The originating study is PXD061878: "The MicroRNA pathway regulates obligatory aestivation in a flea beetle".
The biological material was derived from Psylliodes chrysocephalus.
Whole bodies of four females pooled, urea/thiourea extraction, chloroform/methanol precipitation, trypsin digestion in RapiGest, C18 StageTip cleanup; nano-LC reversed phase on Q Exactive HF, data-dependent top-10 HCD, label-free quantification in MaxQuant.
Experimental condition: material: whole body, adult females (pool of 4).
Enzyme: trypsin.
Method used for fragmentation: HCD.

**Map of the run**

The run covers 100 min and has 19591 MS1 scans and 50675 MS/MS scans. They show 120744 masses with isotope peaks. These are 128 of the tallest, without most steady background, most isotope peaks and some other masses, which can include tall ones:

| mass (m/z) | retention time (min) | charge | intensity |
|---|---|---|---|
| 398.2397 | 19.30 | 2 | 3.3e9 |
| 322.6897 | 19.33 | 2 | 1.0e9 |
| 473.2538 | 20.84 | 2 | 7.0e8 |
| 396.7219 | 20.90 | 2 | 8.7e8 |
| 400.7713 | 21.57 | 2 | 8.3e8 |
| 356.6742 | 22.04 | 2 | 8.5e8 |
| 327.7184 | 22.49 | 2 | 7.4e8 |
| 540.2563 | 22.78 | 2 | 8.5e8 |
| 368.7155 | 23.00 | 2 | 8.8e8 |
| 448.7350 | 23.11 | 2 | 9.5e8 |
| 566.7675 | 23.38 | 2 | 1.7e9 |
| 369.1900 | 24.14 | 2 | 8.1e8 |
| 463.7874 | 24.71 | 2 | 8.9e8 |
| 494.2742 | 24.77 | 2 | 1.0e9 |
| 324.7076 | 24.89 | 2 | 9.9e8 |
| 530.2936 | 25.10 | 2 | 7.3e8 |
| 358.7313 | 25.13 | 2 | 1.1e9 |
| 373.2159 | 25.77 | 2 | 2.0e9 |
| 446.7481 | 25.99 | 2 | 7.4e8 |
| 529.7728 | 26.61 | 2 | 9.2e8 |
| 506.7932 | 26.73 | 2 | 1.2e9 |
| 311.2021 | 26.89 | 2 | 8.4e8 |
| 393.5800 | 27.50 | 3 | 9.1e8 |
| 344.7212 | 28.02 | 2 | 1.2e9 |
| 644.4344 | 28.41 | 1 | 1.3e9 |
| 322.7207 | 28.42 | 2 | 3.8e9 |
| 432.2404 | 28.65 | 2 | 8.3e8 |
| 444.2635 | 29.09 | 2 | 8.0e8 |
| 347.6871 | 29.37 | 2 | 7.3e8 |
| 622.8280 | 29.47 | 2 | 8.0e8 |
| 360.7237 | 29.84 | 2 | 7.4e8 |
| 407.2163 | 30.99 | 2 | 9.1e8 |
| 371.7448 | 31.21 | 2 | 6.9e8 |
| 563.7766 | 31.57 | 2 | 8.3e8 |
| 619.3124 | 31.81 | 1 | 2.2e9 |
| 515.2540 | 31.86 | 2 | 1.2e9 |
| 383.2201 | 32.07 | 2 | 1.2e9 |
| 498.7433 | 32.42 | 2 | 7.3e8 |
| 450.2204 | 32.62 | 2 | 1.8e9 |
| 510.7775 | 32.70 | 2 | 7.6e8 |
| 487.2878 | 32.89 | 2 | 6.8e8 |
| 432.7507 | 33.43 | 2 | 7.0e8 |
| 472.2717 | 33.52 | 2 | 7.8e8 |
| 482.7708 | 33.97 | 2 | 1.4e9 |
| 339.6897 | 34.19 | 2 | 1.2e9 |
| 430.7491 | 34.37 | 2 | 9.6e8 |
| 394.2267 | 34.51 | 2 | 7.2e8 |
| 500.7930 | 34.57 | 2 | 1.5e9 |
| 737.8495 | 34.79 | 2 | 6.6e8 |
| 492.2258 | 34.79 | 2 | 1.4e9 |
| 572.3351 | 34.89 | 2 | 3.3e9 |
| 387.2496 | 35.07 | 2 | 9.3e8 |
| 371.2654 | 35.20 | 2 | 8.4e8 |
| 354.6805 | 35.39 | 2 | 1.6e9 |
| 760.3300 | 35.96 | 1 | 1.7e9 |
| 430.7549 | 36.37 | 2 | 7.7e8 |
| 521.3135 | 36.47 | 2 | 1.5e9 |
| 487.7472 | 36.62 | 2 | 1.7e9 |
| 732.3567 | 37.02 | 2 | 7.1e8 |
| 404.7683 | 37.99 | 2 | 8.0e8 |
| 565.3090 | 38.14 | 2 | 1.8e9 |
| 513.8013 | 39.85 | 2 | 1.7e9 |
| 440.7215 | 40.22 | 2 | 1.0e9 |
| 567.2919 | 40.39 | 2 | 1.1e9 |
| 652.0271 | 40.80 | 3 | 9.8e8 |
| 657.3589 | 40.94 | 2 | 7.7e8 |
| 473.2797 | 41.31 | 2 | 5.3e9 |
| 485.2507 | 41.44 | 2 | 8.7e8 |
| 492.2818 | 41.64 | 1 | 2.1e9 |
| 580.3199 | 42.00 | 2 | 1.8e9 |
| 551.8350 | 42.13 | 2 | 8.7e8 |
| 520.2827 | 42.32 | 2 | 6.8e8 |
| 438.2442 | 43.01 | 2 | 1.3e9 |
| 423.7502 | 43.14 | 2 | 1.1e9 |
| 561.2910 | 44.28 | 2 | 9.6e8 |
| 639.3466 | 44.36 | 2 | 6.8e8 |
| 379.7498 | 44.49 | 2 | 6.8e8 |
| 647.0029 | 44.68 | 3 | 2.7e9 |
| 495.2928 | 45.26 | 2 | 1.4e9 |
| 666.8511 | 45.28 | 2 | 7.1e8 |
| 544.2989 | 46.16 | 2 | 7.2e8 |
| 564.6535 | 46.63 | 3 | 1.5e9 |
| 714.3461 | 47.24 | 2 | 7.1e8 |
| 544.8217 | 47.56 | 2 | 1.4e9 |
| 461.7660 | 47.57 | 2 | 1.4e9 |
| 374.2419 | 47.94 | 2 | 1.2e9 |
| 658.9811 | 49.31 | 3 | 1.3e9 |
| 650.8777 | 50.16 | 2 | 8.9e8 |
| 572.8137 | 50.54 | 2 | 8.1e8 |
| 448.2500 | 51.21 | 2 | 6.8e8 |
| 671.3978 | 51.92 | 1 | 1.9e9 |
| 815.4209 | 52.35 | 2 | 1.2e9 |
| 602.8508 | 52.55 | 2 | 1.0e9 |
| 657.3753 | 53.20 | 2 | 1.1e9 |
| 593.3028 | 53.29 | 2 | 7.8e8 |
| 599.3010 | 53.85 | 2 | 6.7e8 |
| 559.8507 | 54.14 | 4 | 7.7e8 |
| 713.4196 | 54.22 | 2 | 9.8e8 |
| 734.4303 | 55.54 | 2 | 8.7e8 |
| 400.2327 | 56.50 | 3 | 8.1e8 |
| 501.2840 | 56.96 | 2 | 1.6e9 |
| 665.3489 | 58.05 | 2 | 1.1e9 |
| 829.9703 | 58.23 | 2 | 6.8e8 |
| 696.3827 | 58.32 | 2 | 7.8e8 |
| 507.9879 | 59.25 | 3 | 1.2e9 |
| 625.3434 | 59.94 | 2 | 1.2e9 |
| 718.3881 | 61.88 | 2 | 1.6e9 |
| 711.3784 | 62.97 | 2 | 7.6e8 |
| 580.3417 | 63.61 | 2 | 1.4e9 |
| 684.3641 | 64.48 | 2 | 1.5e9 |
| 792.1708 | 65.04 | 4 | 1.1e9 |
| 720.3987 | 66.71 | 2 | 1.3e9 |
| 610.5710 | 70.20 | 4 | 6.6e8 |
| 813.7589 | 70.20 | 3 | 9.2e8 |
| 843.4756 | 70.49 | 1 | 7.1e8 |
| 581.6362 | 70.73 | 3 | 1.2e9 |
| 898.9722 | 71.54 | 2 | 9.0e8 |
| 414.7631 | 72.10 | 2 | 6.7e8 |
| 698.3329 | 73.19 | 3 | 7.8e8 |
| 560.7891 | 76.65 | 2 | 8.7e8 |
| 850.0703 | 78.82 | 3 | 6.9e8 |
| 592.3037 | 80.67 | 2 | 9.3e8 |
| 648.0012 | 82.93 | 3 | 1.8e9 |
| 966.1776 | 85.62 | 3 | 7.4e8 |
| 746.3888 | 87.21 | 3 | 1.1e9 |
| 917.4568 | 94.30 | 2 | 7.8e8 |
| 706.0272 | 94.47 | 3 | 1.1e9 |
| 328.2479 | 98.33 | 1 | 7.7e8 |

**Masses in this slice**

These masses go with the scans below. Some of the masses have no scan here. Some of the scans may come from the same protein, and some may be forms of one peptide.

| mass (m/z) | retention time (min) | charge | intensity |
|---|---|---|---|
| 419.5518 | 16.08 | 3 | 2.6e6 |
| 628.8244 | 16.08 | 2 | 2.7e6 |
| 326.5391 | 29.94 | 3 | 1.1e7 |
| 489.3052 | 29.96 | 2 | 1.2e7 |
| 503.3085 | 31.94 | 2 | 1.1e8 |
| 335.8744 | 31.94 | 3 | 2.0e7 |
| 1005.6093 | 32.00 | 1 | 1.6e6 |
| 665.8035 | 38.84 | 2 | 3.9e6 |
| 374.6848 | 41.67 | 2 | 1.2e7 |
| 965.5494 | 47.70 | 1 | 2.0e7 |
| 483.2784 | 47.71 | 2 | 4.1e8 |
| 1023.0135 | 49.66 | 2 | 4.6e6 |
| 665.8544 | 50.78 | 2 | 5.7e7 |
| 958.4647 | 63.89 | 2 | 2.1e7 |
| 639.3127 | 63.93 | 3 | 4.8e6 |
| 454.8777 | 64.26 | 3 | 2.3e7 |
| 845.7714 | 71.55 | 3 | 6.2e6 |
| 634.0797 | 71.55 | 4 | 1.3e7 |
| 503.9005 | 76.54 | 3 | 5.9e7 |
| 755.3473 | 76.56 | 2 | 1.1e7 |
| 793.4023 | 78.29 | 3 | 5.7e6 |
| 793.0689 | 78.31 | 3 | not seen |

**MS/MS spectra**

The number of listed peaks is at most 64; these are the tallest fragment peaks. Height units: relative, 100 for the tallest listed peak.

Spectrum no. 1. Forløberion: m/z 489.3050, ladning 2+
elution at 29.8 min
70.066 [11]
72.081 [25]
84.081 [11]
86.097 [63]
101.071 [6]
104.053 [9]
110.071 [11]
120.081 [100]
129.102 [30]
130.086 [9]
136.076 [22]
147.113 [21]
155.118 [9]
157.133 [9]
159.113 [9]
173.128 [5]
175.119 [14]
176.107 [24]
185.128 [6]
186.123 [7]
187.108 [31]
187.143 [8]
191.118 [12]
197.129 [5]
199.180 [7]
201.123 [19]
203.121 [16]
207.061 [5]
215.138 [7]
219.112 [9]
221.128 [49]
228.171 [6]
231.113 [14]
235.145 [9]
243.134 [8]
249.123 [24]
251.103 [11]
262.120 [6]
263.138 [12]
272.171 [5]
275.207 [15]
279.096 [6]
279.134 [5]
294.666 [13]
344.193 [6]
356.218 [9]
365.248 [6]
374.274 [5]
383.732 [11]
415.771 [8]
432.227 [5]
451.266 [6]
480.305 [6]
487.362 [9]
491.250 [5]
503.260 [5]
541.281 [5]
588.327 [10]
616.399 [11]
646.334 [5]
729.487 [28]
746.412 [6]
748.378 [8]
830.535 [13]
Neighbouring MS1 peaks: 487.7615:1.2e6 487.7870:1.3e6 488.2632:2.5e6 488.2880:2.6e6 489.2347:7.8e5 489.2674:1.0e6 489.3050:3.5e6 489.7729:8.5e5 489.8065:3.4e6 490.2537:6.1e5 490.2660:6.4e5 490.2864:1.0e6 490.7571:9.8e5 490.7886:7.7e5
Potential peptides:
#1 FTLELVKK (99%)
Matched peaks: 72.08 -> immonium V; 84.08 -> immonium K-NH3; 86.10 -> immonium L/I; 120.08 -> immonium F; 129.10 -> y1-H2O; 130.09 -> y1-NH3; 147.11 -> y1; 187.14 -> int. TL-CO; 197.13 -> int. TL-H2O; 215.14 -> int. TL; 221.13 -> a2; 228.17 -> int. VK; 231.11 -> b2-H2O; 243.13 -> int. LE; 249.12 -> b2; 275.21 -> y2; 344.19 -> b3-H2O; 356.22 -> int. LEL; 365.25 -> y6²⁺; 374.27 -> y3; 415.77 -> y7²⁺; 480.31 -> precursor-H2O²⁺; 487.36 -> y4; 491.25 -> b4; 616.40 -> y5; 729.49 -> y6; 830.54 -> y7

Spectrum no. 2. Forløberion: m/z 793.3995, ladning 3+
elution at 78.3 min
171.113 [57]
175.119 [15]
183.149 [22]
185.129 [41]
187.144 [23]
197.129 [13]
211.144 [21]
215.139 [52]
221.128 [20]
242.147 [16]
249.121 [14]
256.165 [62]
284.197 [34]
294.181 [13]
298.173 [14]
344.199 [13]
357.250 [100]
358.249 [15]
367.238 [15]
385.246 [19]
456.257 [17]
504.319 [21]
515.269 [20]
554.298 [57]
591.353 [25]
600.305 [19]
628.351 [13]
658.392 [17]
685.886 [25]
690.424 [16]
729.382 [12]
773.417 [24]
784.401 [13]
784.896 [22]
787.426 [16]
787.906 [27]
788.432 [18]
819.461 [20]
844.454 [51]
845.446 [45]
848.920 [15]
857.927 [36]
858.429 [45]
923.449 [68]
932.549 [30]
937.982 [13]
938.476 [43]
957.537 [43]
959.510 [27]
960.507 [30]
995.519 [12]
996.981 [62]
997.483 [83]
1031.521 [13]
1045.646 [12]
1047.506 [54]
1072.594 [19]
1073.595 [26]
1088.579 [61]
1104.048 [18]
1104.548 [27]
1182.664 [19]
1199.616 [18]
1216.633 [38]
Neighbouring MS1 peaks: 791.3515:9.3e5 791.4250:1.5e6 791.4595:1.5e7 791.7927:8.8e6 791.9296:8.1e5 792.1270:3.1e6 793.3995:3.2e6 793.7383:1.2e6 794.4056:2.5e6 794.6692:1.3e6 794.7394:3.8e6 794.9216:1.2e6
Potential peptides:
#1 GILTFMEQC(cam)DHIIEVSFPIK isolated at M+1 (99%)
Matched peaks: 171.11 -> b2; 284.20 -> b3; 357.25 -> y3; 367.24 -> b4-H2O; 385.25 -> b4; 504.32 -> y4; 591.35 -> y5; 690.42 -> y6; 729.38 -> y12²⁺; 784.40 -> y13-H2O²⁺; 784.90 -> y13-NH3²⁺; 819.46 -> y7; 848.92 -> y14-H2O²⁺; 857.93 -> y14²⁺; 858.43 -> y14²⁺+i; 923.45 -> y15²⁺; 932.55 -> y8; 996.98 -> y16²⁺; 997.48 -> y16²⁺+i; 1047.51 -> y17²⁺; 1104.05 -> y18²⁺; 1104.55 -> y18²⁺+i

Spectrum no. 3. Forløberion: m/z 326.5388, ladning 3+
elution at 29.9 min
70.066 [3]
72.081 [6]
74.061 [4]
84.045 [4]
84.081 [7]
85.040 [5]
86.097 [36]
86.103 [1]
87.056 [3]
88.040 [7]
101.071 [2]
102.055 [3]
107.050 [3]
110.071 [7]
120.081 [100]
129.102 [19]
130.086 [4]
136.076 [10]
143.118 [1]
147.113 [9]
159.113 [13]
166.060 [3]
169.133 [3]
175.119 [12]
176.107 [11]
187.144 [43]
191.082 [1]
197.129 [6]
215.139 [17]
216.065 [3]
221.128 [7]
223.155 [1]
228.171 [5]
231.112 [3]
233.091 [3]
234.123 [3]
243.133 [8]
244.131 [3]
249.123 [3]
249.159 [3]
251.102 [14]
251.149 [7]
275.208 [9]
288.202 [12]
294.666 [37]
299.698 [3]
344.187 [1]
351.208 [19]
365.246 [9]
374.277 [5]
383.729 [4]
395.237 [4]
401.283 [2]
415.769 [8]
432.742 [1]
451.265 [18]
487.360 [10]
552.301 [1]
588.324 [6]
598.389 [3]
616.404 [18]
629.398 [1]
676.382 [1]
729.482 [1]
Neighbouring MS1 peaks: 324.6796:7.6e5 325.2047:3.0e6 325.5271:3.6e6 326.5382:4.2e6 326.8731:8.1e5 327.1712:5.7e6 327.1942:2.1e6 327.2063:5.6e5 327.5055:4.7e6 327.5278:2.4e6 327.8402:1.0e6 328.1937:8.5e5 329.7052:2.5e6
The same neutral mass as scan 1, in a different charge state and at about the same time. Shared peaks include scan 1's y1, y2, y3, y4, y5, y6, y6²⁺ and y7²⁺.
Potential peptides:
#1 FTLELVKK (99%)
Matched peaks: 72.08 -> immonium V; 74.06 -> y1²⁺; 84.05 -> immonium E-H2O; 84.08 -> immonium K-NH3; 86.10 -> immonium L/I; 102.06 -> immonium E; 120.08 -> immonium F; 129.10 -> y1-H2O; 130.09 -> y1-NH3; 147.11 -> y1; 187.14 -> int. TL-CO; 197.13 -> int. TL-H2O; 215.14 -> int. TL; 221.13 -> a2; 228.17 -> int. VK; 231.11 -> b2-H2O; 243.13 -> int. LE; 249.12 -> b2; 275.21 -> y2; 299.70 -> y5-H2O²⁺; 365.25 -> y6²⁺; 374.28 -> y3; 415.77 -> y7²⁺; 487.36 -> y4; 598.39 -> y5-H2O; 616.40 -> y5; 729.48 -> y6

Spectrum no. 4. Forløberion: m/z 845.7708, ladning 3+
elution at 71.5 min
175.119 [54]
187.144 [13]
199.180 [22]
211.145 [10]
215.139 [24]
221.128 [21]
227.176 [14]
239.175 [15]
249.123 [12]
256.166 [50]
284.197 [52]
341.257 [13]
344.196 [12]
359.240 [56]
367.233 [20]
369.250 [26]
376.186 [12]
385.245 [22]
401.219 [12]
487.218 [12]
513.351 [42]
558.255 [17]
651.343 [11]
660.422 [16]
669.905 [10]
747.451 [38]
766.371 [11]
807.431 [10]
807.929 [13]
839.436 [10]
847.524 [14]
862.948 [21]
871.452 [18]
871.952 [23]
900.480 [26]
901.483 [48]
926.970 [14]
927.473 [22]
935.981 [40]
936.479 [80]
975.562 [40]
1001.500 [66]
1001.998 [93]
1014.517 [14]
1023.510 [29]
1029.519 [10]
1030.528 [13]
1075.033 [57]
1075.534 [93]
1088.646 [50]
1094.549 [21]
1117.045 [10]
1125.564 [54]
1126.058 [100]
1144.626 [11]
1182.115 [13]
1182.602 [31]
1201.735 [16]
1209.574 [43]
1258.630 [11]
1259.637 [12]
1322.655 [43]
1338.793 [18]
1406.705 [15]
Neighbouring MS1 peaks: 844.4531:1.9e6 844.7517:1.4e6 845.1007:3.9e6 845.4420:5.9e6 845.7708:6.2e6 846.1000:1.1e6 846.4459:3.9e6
Potential peptides:
#1 GILTFMEQC(cam)DHIIEVSFPIKR isolated at M+2 (99%)
Matched peaks: 175.12 -> y1; 284.20 -> b3; 367.23 -> b4-H2O; 385.25 -> b4; 513.35 -> y4; 660.42 -> y5; 669.91 -> y11²⁺; 747.45 -> y6; 807.43 -> y13²⁺; 807.93 -> y13²⁺+i; 839.44 -> precursor-NH3³⁺; 862.95 -> y14-NH3²⁺; 871.45 -> y14²⁺; 871.95 -> y14²⁺+i; 926.97 -> y15-H2O²⁺; 927.47 -> y15-NH3²⁺; 935.98 -> y15²⁺; 936.48 -> y15²⁺+i; 975.56 -> y8; 1001.50 -> y16²⁺; 1002.00 -> y16²⁺+i; 1075.03 -> y17²⁺; 1075.53 -> y17²⁺+i; 1088.65 -> y9; 1117.05 -> y18-NH3²⁺; 1125.56 -> y18²⁺; 1126.06 -> y18²⁺+i; 1182.12 -> y19²⁺; 1201.74 -> y10; 1338.79 -> y11

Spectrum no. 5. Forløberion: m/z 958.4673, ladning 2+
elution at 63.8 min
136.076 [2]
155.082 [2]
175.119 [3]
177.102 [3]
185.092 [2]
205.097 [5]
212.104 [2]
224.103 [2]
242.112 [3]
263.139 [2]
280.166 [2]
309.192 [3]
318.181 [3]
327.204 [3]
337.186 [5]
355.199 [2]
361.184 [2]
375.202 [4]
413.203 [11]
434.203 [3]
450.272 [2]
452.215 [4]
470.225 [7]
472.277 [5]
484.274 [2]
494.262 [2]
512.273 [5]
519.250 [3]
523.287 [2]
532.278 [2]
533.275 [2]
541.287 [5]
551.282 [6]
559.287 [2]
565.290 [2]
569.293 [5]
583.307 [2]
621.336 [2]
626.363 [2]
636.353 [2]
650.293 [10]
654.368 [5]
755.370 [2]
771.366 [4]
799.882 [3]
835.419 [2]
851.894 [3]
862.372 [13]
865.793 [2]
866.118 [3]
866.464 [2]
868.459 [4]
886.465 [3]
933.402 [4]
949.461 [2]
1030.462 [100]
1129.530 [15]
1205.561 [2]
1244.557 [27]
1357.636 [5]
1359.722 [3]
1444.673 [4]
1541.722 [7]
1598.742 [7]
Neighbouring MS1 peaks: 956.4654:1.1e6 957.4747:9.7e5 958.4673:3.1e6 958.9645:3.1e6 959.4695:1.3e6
Potential peptides:
#1 GFIGPSIDVPAPDMGTGER (99%)
Matched peaks: 155.08 -> int. GP; 175.12 -> y1; 177.10 -> a2; 185.09 -> int. PS; 205.10 -> b2; 224.10 -> int. GPS-H2O; 242.11 -> int. GPS; 318.18 -> b3; 355.20 -> int. IGPS; 361.18 -> y3; 375.20 -> b4; 413.20 -> int. PSID; 512.27 -> int. PSIDV; 519.25 -> y5; 559.29 -> b6; 650.29 -> y6; 771.37 -> y15²⁺; 799.88 -> y16²⁺; 862.37 -> y8; 868.46 -> b9-H2O; 886.47 -> b9; 933.40 -> y9; 949.46 -> precursor-H2O²⁺; 1030.46 -> y10; 1129.53 -> y11; 1244.56 -> y12; 1357.64 -> y13; 1444.67 -> y14; 1541.72 -> y15; 1598.74 -> y16

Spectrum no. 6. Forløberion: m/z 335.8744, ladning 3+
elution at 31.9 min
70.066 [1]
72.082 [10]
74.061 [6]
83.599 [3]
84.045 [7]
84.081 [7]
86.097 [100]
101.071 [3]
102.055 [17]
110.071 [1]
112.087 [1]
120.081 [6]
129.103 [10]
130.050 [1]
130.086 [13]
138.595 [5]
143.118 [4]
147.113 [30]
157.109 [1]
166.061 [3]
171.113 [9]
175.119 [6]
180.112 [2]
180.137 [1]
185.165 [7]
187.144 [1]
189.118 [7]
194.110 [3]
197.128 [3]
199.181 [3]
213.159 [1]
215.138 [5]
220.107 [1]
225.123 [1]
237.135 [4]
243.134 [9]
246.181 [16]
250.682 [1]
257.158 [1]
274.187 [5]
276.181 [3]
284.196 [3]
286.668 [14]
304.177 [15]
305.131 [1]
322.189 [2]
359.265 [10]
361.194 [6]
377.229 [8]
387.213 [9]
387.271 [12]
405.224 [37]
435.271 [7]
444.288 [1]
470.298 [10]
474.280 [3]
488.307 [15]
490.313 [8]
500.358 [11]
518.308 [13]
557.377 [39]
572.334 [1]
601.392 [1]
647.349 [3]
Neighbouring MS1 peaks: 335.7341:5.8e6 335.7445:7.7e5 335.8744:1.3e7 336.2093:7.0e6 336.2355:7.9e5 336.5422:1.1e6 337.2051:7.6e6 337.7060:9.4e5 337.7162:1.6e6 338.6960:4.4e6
Potential peptides:
#1 RFTLELVK (99%)
Matched peaks: 72.08 -> immonium V; 74.06 -> y1²⁺; 84.05 -> immonium E-H2O; 84.08 -> immonium K-NH3; 86.10 -> immonium L/I; 102.06 -> immonium E; 112.09 -> immonium R-NH3; 120.08 -> immonium F; 129.10 -> y1-H2O; 130.09 -> y1-NH3; 147.11 -> y1; 180.14 -> y3²⁺; 185.17 -> int. LV-CO; 187.14 -> int. TL-CO; 194.11 -> b3-H2O²⁺; 197.13 -> int. TL-H2O; 213.16 -> int. LV; 215.14 -> int. TL; 225.12 -> int. LE-H2O; 243.13 -> int. LE; 246.18 -> y2; 276.18 -> a2; 304.18 -> b2; 359.27 -> y3; 377.23 -> a3; 387.21 -> b3-H2O; 405.22 -> b3; 470.30 -> y4-H2O; 488.31 -> y4; 490.31 -> a4; 518.31 -> b4; 601.39 -> y5; 647.35 -> b5

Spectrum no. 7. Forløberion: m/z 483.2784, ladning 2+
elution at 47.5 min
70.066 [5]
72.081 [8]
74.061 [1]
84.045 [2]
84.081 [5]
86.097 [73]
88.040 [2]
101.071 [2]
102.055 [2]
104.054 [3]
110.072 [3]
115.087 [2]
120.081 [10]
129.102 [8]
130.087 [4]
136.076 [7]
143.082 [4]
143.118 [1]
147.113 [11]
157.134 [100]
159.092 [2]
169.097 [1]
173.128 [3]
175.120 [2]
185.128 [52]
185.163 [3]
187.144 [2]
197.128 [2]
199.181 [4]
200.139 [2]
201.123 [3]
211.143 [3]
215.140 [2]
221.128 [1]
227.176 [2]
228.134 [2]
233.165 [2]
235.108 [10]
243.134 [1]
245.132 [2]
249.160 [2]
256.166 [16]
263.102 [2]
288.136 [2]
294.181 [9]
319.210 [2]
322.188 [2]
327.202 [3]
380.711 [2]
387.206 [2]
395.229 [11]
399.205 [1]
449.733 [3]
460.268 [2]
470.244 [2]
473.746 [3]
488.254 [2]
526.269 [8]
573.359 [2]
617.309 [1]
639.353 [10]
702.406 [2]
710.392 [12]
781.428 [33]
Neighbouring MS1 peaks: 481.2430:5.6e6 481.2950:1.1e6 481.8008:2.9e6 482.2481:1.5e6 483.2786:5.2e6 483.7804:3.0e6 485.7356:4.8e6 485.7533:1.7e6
Potential peptides:
#1 ALAALMTFK (99%)
Matched peaks: 74.06 -> immonium T; 84.08 -> immonium K-NH3; 86.10 -> immonium L/I; 104.05 -> immonium M; 115.09 -> int. AA-CO; 120.08 -> immonium F; 129.10 -> y1-H2O; 130.09 -> y1-NH3; 143.08 -> int. AA; 147.11 -> y1; 157.13 -> a2; 185.13 -> b2; 245.13 -> int. LM; 256.17 -> b3; 294.18 -> y2; 327.20 -> b4; 387.21 -> int. AALM; 395.23 -> y3; 526.27 -> y4; 639.35 -> y5; 710.39 -> y6; 781.43 -> y7

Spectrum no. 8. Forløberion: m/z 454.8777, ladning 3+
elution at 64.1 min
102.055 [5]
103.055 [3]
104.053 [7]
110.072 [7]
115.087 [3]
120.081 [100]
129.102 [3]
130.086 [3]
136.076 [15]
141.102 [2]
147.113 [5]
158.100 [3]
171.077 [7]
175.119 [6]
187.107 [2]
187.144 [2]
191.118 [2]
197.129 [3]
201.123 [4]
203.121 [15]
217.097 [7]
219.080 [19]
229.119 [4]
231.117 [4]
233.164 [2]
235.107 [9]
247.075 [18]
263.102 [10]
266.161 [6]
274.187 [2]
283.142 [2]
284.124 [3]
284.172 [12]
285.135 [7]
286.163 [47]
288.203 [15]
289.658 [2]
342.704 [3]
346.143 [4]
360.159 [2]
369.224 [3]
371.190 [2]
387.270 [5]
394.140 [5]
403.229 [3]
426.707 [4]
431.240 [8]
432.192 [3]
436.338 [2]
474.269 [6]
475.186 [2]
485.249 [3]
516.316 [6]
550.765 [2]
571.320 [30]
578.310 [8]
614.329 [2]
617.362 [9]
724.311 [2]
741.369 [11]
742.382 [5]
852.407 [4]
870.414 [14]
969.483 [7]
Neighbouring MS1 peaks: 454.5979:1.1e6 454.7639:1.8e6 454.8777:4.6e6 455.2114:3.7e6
Potential peptides:
#1 FDMVEYFFHK (99%)
Matched peaks: 102.06 -> immonium E; 104.05 -> immonium M; 110.07 -> immonium H; 120.08 -> immonium F; 129.10 -> y1-H2O; 130.09 -> y1-NH3; 136.08 -> immonium Y; 147.11 -> y1; 201.12 -> int. VE-CO; 203.12 -> int. MV-CO; 219.08 -> int. DM-CO; 229.12 -> int. VE; 231.12 -> int. MV; 235.11 -> a2; 247.08 -> int. DM; 263.10 -> b2; 266.16 -> y2-H2O; 284.17 -> y2; 285.14 -> int. FH; 289.66 -> y4²⁺; 346.14 -> int. DMV; 360.16 -> int. MVE; 371.19 -> y5²⁺; 394.14 -> b3; 426.71 -> y6-H2O²⁺; 431.24 -> y3; 475.19 -> int. DMVE; 485.25 -> y7²⁺; 550.77 -> y8²⁺; 578.31 -> y4; 741.37 -> y5; 852.41 -> y6-H2O; 870.41 -> y6; 969.48 -> y7

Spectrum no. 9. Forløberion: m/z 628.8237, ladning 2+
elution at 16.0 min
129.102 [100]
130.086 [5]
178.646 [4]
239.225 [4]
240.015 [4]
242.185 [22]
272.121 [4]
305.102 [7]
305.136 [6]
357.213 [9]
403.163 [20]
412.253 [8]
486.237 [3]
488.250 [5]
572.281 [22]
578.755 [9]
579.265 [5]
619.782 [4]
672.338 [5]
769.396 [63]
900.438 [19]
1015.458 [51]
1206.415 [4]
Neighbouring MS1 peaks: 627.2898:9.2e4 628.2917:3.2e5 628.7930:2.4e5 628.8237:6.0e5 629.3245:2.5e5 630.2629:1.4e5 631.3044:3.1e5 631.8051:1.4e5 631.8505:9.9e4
Potential peptides:
#1 LKDMPTNANPR (90%)
Matched peaks: 242.19 -> b2; 357.21 -> b3; 488.25 -> b4; 572.28 -> y10²⁺; 672.34 -> y6; 769.40 -> y7; 900.44 -> y8; 1015.46 -> y9

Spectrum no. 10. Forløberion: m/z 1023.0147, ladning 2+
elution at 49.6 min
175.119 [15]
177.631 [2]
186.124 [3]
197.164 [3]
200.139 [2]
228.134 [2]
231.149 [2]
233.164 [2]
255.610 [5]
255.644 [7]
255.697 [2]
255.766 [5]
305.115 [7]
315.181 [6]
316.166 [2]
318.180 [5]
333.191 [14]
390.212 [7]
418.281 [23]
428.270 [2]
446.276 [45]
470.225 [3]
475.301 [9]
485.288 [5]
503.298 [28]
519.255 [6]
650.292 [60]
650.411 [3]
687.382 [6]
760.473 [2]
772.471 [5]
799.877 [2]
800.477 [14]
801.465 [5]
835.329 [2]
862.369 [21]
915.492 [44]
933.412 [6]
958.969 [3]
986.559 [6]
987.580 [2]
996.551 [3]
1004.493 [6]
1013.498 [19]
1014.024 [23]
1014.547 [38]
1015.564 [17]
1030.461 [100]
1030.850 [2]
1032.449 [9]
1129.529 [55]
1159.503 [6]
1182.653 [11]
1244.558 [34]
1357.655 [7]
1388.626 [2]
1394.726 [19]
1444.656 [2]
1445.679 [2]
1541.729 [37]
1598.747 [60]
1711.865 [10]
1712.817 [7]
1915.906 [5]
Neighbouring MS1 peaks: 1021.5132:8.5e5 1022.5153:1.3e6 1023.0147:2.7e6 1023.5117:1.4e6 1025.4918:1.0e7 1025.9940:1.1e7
Potential peptides:
#1 KGFIGPSIDVPAPDMGTGER isolated at M+1 (99%)
Matched peaks: 175.12 -> y1; 186.12 -> b2; 315.18 -> b3-H2O; 316.17 -> b3-NH3; 318.18 -> int. GFI; 333.19 -> b3; 418.28 -> a4; 428.27 -> b4-H2O; 446.28 -> b4; 475.30 -> a5; 485.29 -> b5-H2O; 503.30 -> b5; 519.26 -> y5; 650.29 -> y6; 687.38 -> b7; 772.47 -> a8; 799.88 -> y16²⁺; 800.48 -> b8; 862.37 -> y8; 915.49 -> b9; 933.41 -> y9; 996.55 -> b10-H2O; 1013.50 -> precursor-H2O²⁺; 1014.55 -> b10; 1030.46 -> y10; 1129.53 -> y11; 1182.65 -> b12; 1244.56 -> y12; 1357.66 -> y13; 1394.73 -> b14; 1444.66 -> y14; 1541.73 -> y15; 1598.75 -> y16; 1915.91 -> y19

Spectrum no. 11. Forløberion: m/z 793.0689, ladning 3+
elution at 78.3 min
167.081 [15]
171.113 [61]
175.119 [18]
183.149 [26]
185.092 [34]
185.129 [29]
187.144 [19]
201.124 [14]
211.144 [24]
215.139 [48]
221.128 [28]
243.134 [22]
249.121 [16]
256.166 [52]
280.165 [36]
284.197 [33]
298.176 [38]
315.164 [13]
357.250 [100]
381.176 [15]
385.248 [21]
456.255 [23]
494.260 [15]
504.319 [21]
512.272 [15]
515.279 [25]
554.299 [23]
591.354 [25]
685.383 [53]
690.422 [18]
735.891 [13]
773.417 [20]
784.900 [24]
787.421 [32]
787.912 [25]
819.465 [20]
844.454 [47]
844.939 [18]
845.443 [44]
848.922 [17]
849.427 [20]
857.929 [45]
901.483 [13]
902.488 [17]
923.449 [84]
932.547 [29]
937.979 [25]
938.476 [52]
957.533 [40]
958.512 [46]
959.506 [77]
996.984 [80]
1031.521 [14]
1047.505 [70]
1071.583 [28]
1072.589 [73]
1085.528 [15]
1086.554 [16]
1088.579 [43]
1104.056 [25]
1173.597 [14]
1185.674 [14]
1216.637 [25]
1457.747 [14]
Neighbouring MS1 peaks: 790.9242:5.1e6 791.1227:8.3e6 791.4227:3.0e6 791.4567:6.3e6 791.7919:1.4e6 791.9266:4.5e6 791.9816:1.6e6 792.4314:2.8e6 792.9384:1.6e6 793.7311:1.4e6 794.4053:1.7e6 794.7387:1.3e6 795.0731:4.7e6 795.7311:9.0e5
Potential peptides:
#1 GILTFMEQC(cam)DHIIEVSFPIK (99%)
Matched peaks: 171.11 -> b2; 284.20 -> b3; 357.25 -> y3; 385.25 -> b4; 504.32 -> y4; 591.35 -> y5; 690.42 -> y6; 784.90 -> y13-NH3²⁺; 819.47 -> y7; 848.92 -> y14-H2O²⁺; 849.43 -> y14-H2O²⁺+i; 857.93 -> y14²⁺; 923.45 -> y15²⁺; 932.55 -> y8; 996.98 -> y16²⁺; 1047.51 -> y17²⁺; 1104.06 -> y18²⁺; 1457.75 -> y12
Probably co-isolated: IAALQMLADQLIER/2 at m/z 792.94, with 175.12 -> y1; 185.13 -> b2; 256.17 -> b3; 773.42 -> y6; 844.45 -> y7; 957.53 -> y8; 1088.58 -> y9; 1216.64 -> y10

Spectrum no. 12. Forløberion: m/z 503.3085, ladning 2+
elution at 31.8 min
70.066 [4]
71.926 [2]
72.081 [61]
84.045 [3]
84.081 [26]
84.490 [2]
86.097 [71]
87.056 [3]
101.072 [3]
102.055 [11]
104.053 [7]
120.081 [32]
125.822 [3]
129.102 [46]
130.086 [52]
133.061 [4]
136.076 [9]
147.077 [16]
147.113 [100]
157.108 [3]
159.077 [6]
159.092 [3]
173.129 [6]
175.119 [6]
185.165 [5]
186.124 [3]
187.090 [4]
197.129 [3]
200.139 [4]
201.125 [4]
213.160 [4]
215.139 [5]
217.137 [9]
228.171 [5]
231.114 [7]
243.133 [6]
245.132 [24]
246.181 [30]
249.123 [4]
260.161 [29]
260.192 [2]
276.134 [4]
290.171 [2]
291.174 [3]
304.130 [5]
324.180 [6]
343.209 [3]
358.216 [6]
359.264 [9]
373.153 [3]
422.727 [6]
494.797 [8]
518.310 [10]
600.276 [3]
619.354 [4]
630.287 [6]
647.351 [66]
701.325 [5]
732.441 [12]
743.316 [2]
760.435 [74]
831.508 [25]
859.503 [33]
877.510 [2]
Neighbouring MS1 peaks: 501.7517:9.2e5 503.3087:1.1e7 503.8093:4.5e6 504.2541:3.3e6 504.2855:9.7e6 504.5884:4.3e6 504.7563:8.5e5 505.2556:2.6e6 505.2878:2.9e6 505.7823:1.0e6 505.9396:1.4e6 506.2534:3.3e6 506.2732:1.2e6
The same neutral mass as scan 6, in a different charge state and at about the same time. The peaks in common include scan 6's b4, b5, y1, y2 and y3.
Potential peptides:
#1 RFTLELVK (95%)
Matched peaks: 72.08 -> immonium V; 84.05 -> immonium E-H2O; 84.08 -> immonium K-NH3; 86.10 -> immonium L/I; 102.06 -> immonium E; 120.08 -> immonium F; 129.10 -> y1-H2O; 130.09 -> y1-NH3; 147.11 -> y1; 185.17 -> int. LV-CO; 197.13 -> int. TL-H2O; 213.16 -> int. LV; 215.14 -> int. TL; 228.17 -> y2-H2O; 231.11 -> int. FT-H2O; 243.13 -> int. LE; 246.18 -> y2; 249.12 -> int. FT; 324.18 -> b5²⁺; 343.21 -> y6-NH3²⁺; 359.26 -> y3; 494.80 -> precursor-NH3²⁺; 518.31 -> b4; 619.35 -> a5; 647.35 -> b5; 732.44 -> a6; 760.44 -> b6; 831.51 -> a7; 859.50 -> b7

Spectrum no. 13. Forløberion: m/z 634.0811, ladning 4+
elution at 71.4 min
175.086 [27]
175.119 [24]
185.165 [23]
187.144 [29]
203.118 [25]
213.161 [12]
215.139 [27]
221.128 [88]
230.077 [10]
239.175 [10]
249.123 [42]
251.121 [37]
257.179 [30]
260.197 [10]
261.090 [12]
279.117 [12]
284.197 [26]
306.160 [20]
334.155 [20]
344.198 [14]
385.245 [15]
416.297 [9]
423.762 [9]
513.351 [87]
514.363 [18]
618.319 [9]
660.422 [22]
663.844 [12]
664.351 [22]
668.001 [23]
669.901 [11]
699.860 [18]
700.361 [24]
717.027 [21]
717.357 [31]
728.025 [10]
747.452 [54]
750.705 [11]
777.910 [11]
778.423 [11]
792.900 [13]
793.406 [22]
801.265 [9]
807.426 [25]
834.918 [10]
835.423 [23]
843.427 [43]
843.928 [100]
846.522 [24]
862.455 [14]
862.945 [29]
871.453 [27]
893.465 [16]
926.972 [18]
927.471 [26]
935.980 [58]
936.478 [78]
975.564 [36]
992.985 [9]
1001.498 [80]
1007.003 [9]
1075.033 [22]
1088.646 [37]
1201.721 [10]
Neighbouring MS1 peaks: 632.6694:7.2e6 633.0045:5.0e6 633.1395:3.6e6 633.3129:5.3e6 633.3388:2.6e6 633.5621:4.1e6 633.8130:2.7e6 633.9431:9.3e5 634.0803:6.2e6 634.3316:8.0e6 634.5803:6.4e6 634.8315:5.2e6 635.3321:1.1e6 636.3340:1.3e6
Against scan 11, this peptide measures about 156.11 Da heavier. The peaks in common include scan 11's b3 and b4. Shifted by that mass: that scan's y3 to 513.35 (y4 here), y4 to 660.42 (y5 here), y5 to 747.45 (y6 here), y6 to 846.52 (y7 here), y7 to 975.56 (y8 here).
Potential peptides:
#1 GILTFMEQC(cam)DHIIEVSFPIKR (99%)
Matched peaks: 175.12 -> y1; 187.14 -> int. LT-CO; 215.14 -> int. LT; 221.13 -> int. TF-CO; 249.12 -> int. TF; 251.12 -> int. FM-CO; 257.18 -> y4²⁺; 261.09 -> int. ME; 279.12 -> int. FM; 284.20 -> b3; 385.25 -> b4; 416.30 -> y3; 423.76 -> y7²⁺; 513.35 -> y4; 660.42 -> y5; 668.00 -> y16³⁺; 669.90 -> y11²⁺; 717.03 -> y17³⁺; 717.36 -> y17³⁺+i; 747.45 -> y6; 750.71 -> y18³⁺; 807.43 -> y13²⁺; 846.52 -> y7; 862.46 -> y14-H2O²⁺; 862.95 -> y14-NH3²⁺; 871.45 -> y14²⁺; 926.97 -> y15-H2O²⁺; 927.47 -> y15-NH3²⁺; 935.98 -> y15²⁺; 936.48 -> y15²⁺+i; 975.56 -> y8; 992.99 -> y16-NH3²⁺; 1001.50 -> y16²⁺; 1075.03 -> y17²⁺; 1088.65 -> y9; 1201.72 -> y10

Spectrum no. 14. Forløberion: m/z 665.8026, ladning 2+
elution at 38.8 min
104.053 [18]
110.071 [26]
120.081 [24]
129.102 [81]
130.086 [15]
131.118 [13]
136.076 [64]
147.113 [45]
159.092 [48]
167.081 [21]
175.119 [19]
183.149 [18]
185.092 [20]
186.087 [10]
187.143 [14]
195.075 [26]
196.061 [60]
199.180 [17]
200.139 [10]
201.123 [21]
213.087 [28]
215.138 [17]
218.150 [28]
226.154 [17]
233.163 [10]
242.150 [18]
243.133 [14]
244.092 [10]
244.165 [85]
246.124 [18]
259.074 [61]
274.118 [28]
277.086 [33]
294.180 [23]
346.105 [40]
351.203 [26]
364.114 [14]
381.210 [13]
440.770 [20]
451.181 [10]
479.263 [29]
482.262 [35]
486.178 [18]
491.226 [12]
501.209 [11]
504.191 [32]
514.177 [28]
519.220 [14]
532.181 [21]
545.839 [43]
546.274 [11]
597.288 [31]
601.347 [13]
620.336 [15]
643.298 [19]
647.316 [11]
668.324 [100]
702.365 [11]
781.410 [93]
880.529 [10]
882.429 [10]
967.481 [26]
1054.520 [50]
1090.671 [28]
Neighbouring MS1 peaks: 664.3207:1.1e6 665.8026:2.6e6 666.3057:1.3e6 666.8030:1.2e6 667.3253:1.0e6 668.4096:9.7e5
Potential peptides:
#1 EM(ox)SWLADTYAK (99%)
Matched peaks: 104.05 -> immonium M; 129.10 -> y1-H2O; 130.09 -> y1-NH3; 136.08 -> immonium Y; 147.11 -> y1; 159.09 -> immonium W; 200.14 -> y2-H2O; 201.12 -> y2-NH3; 213.09 -> b2-CH4SO; 218.15 -> y2; 246.12 -> int. SW-CO; 259.07 -> b2-H2O; 274.12 -> int. SW; 277.09 -> b2; 346.11 -> b3-H2O; 364.11 -> b3; 381.21 -> y3; 451.18 -> int. ADTY; 482.26 -> y4; 532.18 -> b4-H2O; 597.29 -> y5; 668.32 -> y6; 781.41 -> y7; 967.48 -> y8; 1054.52 -> y9

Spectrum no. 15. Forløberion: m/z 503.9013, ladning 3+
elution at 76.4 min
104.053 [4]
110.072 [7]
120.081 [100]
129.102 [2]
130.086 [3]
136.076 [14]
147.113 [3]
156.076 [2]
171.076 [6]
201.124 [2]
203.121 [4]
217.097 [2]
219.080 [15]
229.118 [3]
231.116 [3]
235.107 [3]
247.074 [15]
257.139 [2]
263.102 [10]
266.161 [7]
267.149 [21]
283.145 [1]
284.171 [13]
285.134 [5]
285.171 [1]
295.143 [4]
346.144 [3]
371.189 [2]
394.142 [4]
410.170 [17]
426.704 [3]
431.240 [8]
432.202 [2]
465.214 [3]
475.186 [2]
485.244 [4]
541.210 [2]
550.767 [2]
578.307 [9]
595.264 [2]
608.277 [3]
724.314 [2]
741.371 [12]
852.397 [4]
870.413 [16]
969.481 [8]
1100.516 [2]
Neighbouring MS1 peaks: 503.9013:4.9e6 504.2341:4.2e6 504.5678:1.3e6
Against scan 8, the neutral mass is about 147.07 Da heavier. Recurring here: scan 8's y3, y4, y5, y5²⁺, y6, y7, y7²⁺ and y8²⁺. Moved by the same mass: scan 8's b2 to 410.17 (b3 here), b3 to 541.21 (b4 here).
Potential peptides:
#1 FFDMVEYFFHK (99%)
Matched peaks: 104.05 -> immonium M; 110.07 -> immonium H; 120.08 -> immonium F; 129.10 -> y1-H2O; 130.09 -> y1-NH3; 136.08 -> immonium Y; 147.11 -> y1; 201.12 -> int. VE-CO; 203.12 -> int. MV-CO; 219.08 -> int. DM-CO; 229.12 -> int. VE; 231.12 -> int. MV; 235.11 -> int. FD-CO; 247.07 -> int. DM; 257.14 -> int. FH-CO; 263.10 -> int. FD; 266.16 -> y2-H2O; 267.15 -> a2; 284.17 -> y2; 285.13 -> int. FH; 295.14 -> b2; 346.14 -> int. DMV; 371.19 -> y5²⁺; 394.14 -> int. FDM; 410.17 -> b3; 426.70 -> y6-H2O²⁺; 431.24 -> y3; 432.20 -> int. FFH; 475.19 -> int. DMVE; 485.24 -> y7²⁺; 541.21 -> b4; 550.77 -> y8²⁺; 578.31 -> y4; 595.26 -> int. YFFH; 608.28 -> y9²⁺; 741.37 -> y5; 852.40 -> y6-H2O; 870.41 -> y6; 969.48 -> y7; 1100.52 -> y8

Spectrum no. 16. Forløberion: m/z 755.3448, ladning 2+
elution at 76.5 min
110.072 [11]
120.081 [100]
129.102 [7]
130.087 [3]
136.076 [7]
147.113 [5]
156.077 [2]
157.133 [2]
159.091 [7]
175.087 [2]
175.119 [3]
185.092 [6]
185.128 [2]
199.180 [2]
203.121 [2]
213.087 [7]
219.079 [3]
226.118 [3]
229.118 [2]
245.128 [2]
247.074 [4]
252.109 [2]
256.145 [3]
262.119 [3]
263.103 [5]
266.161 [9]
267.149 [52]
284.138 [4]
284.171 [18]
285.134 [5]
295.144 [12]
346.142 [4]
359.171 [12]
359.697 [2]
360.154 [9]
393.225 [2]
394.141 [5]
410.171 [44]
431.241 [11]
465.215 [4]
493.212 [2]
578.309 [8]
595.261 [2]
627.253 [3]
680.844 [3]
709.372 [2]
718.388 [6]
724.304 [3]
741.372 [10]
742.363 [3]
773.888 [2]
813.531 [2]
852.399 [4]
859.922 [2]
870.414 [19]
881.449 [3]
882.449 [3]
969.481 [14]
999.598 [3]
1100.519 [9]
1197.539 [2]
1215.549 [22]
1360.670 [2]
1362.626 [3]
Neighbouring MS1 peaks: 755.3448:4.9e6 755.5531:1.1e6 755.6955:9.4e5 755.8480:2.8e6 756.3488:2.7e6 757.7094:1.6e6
Same neutral mass as scan 15, in a different charge state and at about the same time. Recurring here: that scan's y1, y2, y3, y4, y5, y6, y7 and y8.
Potential peptides:
#1 FFDMVEYFFHK (99%)
Matched peaks: 110.07 -> immonium H; 120.08 -> immonium F; 129.10 -> y1-H2O; 130.09 -> y1-NH3; 136.08 -> immonium Y; 147.11 -> y1; 219.08 -> int. DM-CO; 229.12 -> int. VE; 247.07 -> int. DM; 263.10 -> int. FD; 266.16 -> y2-H2O; 267.15 -> a2; 284.17 -> y2; 285.13 -> int. FH; 295.14 -> b2; 346.14 -> int. DMV; 394.14 -> int. FDM; 410.17 -> b3; 431.24 -> y3; 493.21 -> int. FDMV; 578.31 -> y4; 741.37 -> y5; 852.40 -> y6-H2O; 870.41 -> y6; 969.48 -> y7; 1100.52 -> y8; 1197.54 -> y9-H2O; 1215.55 -> y9; 1362.63 -> y10

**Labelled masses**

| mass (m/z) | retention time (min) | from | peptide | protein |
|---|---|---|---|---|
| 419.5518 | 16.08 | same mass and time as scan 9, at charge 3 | LKDMPTNANPR | glutamate dehydrogenase [NAD(P)(+)] (A0A9P0D849) |
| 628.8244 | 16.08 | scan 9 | LKDMPTNANPR | glutamate dehydrogenase [NAD(P)(+)] (A0A9P0D849) |
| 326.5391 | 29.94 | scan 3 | FTLELVKK | glutamate dehydrogenase [NAD(P)(+)] (A0A9P0D849) |
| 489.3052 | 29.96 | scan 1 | FTLELVKK | glutamate dehydrogenase [NAD(P)(+)] (A0A9P0D849) |
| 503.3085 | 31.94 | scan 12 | RFTLELVK | glutamate dehydrogenase [NAD(P)(+)] (A0A9P0D849) |
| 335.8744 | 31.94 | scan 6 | RFTLELVK | glutamate dehydrogenase [NAD(P)(+)] (A0A9P0D849) |
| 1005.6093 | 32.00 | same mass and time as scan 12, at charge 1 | RFTLELVK | glutamate dehydrogenase [NAD(P)(+)] (A0A9P0D849) |
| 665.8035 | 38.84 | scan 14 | EM(ox)SWLADTYAK | glutamate dehydrogenase [NAD(P)(+)] (A0A9P0D849) |
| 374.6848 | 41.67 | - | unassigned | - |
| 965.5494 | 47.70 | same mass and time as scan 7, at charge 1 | ALAALMTFK | glutamate dehydrogenase [NAD(P)(+)] (A0A9P0D849) |
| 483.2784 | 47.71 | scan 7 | ALAALMTFK | glutamate dehydrogenase [NAD(P)(+)] (A0A9P0D849) |
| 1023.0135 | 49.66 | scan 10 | KGFIGPSIDVPAPDMGTGER isolated at M+1 | glutamate dehydrogenase [NAD(P)(+)] (A0A9P0D849) |
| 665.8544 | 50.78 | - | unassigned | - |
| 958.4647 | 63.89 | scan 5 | GFIGPSIDVPAPDMGTGER | glutamate dehydrogenase [NAD(P)(+)] (A0A9P0D849) |
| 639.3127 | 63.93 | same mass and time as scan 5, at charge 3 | GFIGPSIDVPAPDMGTGER | glutamate dehydrogenase [NAD(P)(+)] (A0A9P0D849) |
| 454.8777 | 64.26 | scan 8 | FDMVEYFFHK | glutamate dehydrogenase [NAD(P)(+)] (A0A9P0D849) |
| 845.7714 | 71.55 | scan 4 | GILTFMEQC(cam)DHIIEVSFPIKR isolated at M+2 | glutamate dehydrogenase [NAD(P)(+)] (A0A9P0D849) |
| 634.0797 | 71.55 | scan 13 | GILTFMEQC(cam)DHIIEVSFPIKR | glutamate dehydrogenase [NAD(P)(+)] (A0A9P0D849) |
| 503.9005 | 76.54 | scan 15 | FFDMVEYFFHK | glutamate dehydrogenase [NAD(P)(+)] (A0A9P0D849) |
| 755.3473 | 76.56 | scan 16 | FFDMVEYFFHK | glutamate dehydrogenase [NAD(P)(+)] (A0A9P0D849) |
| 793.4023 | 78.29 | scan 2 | GILTFMEQC(cam)DHIIEVSFPIK isolated at M+1 | glutamate dehydrogenase [NAD(P)(+)] (A0A9P0D849) |
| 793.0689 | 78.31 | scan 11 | GILTFMEQC(cam)DHIIEVSFPIK | glutamate dehydrogenase [NAD(P)(+)] (A0A9P0D849) |

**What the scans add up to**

- Scans 1, 2, 3, 4, 5, 6, 7, 8, 9, 10, 11, 12, 13, 14, 15 and 16: 11 peptides of glutamate dehydrogenase [NAD(P)(+)] (PSYICH_LOCUS13718, A0A9P0D849). These scans cover residues 48-69, 101-121, 160-168 and 201-239 of its 553 residues.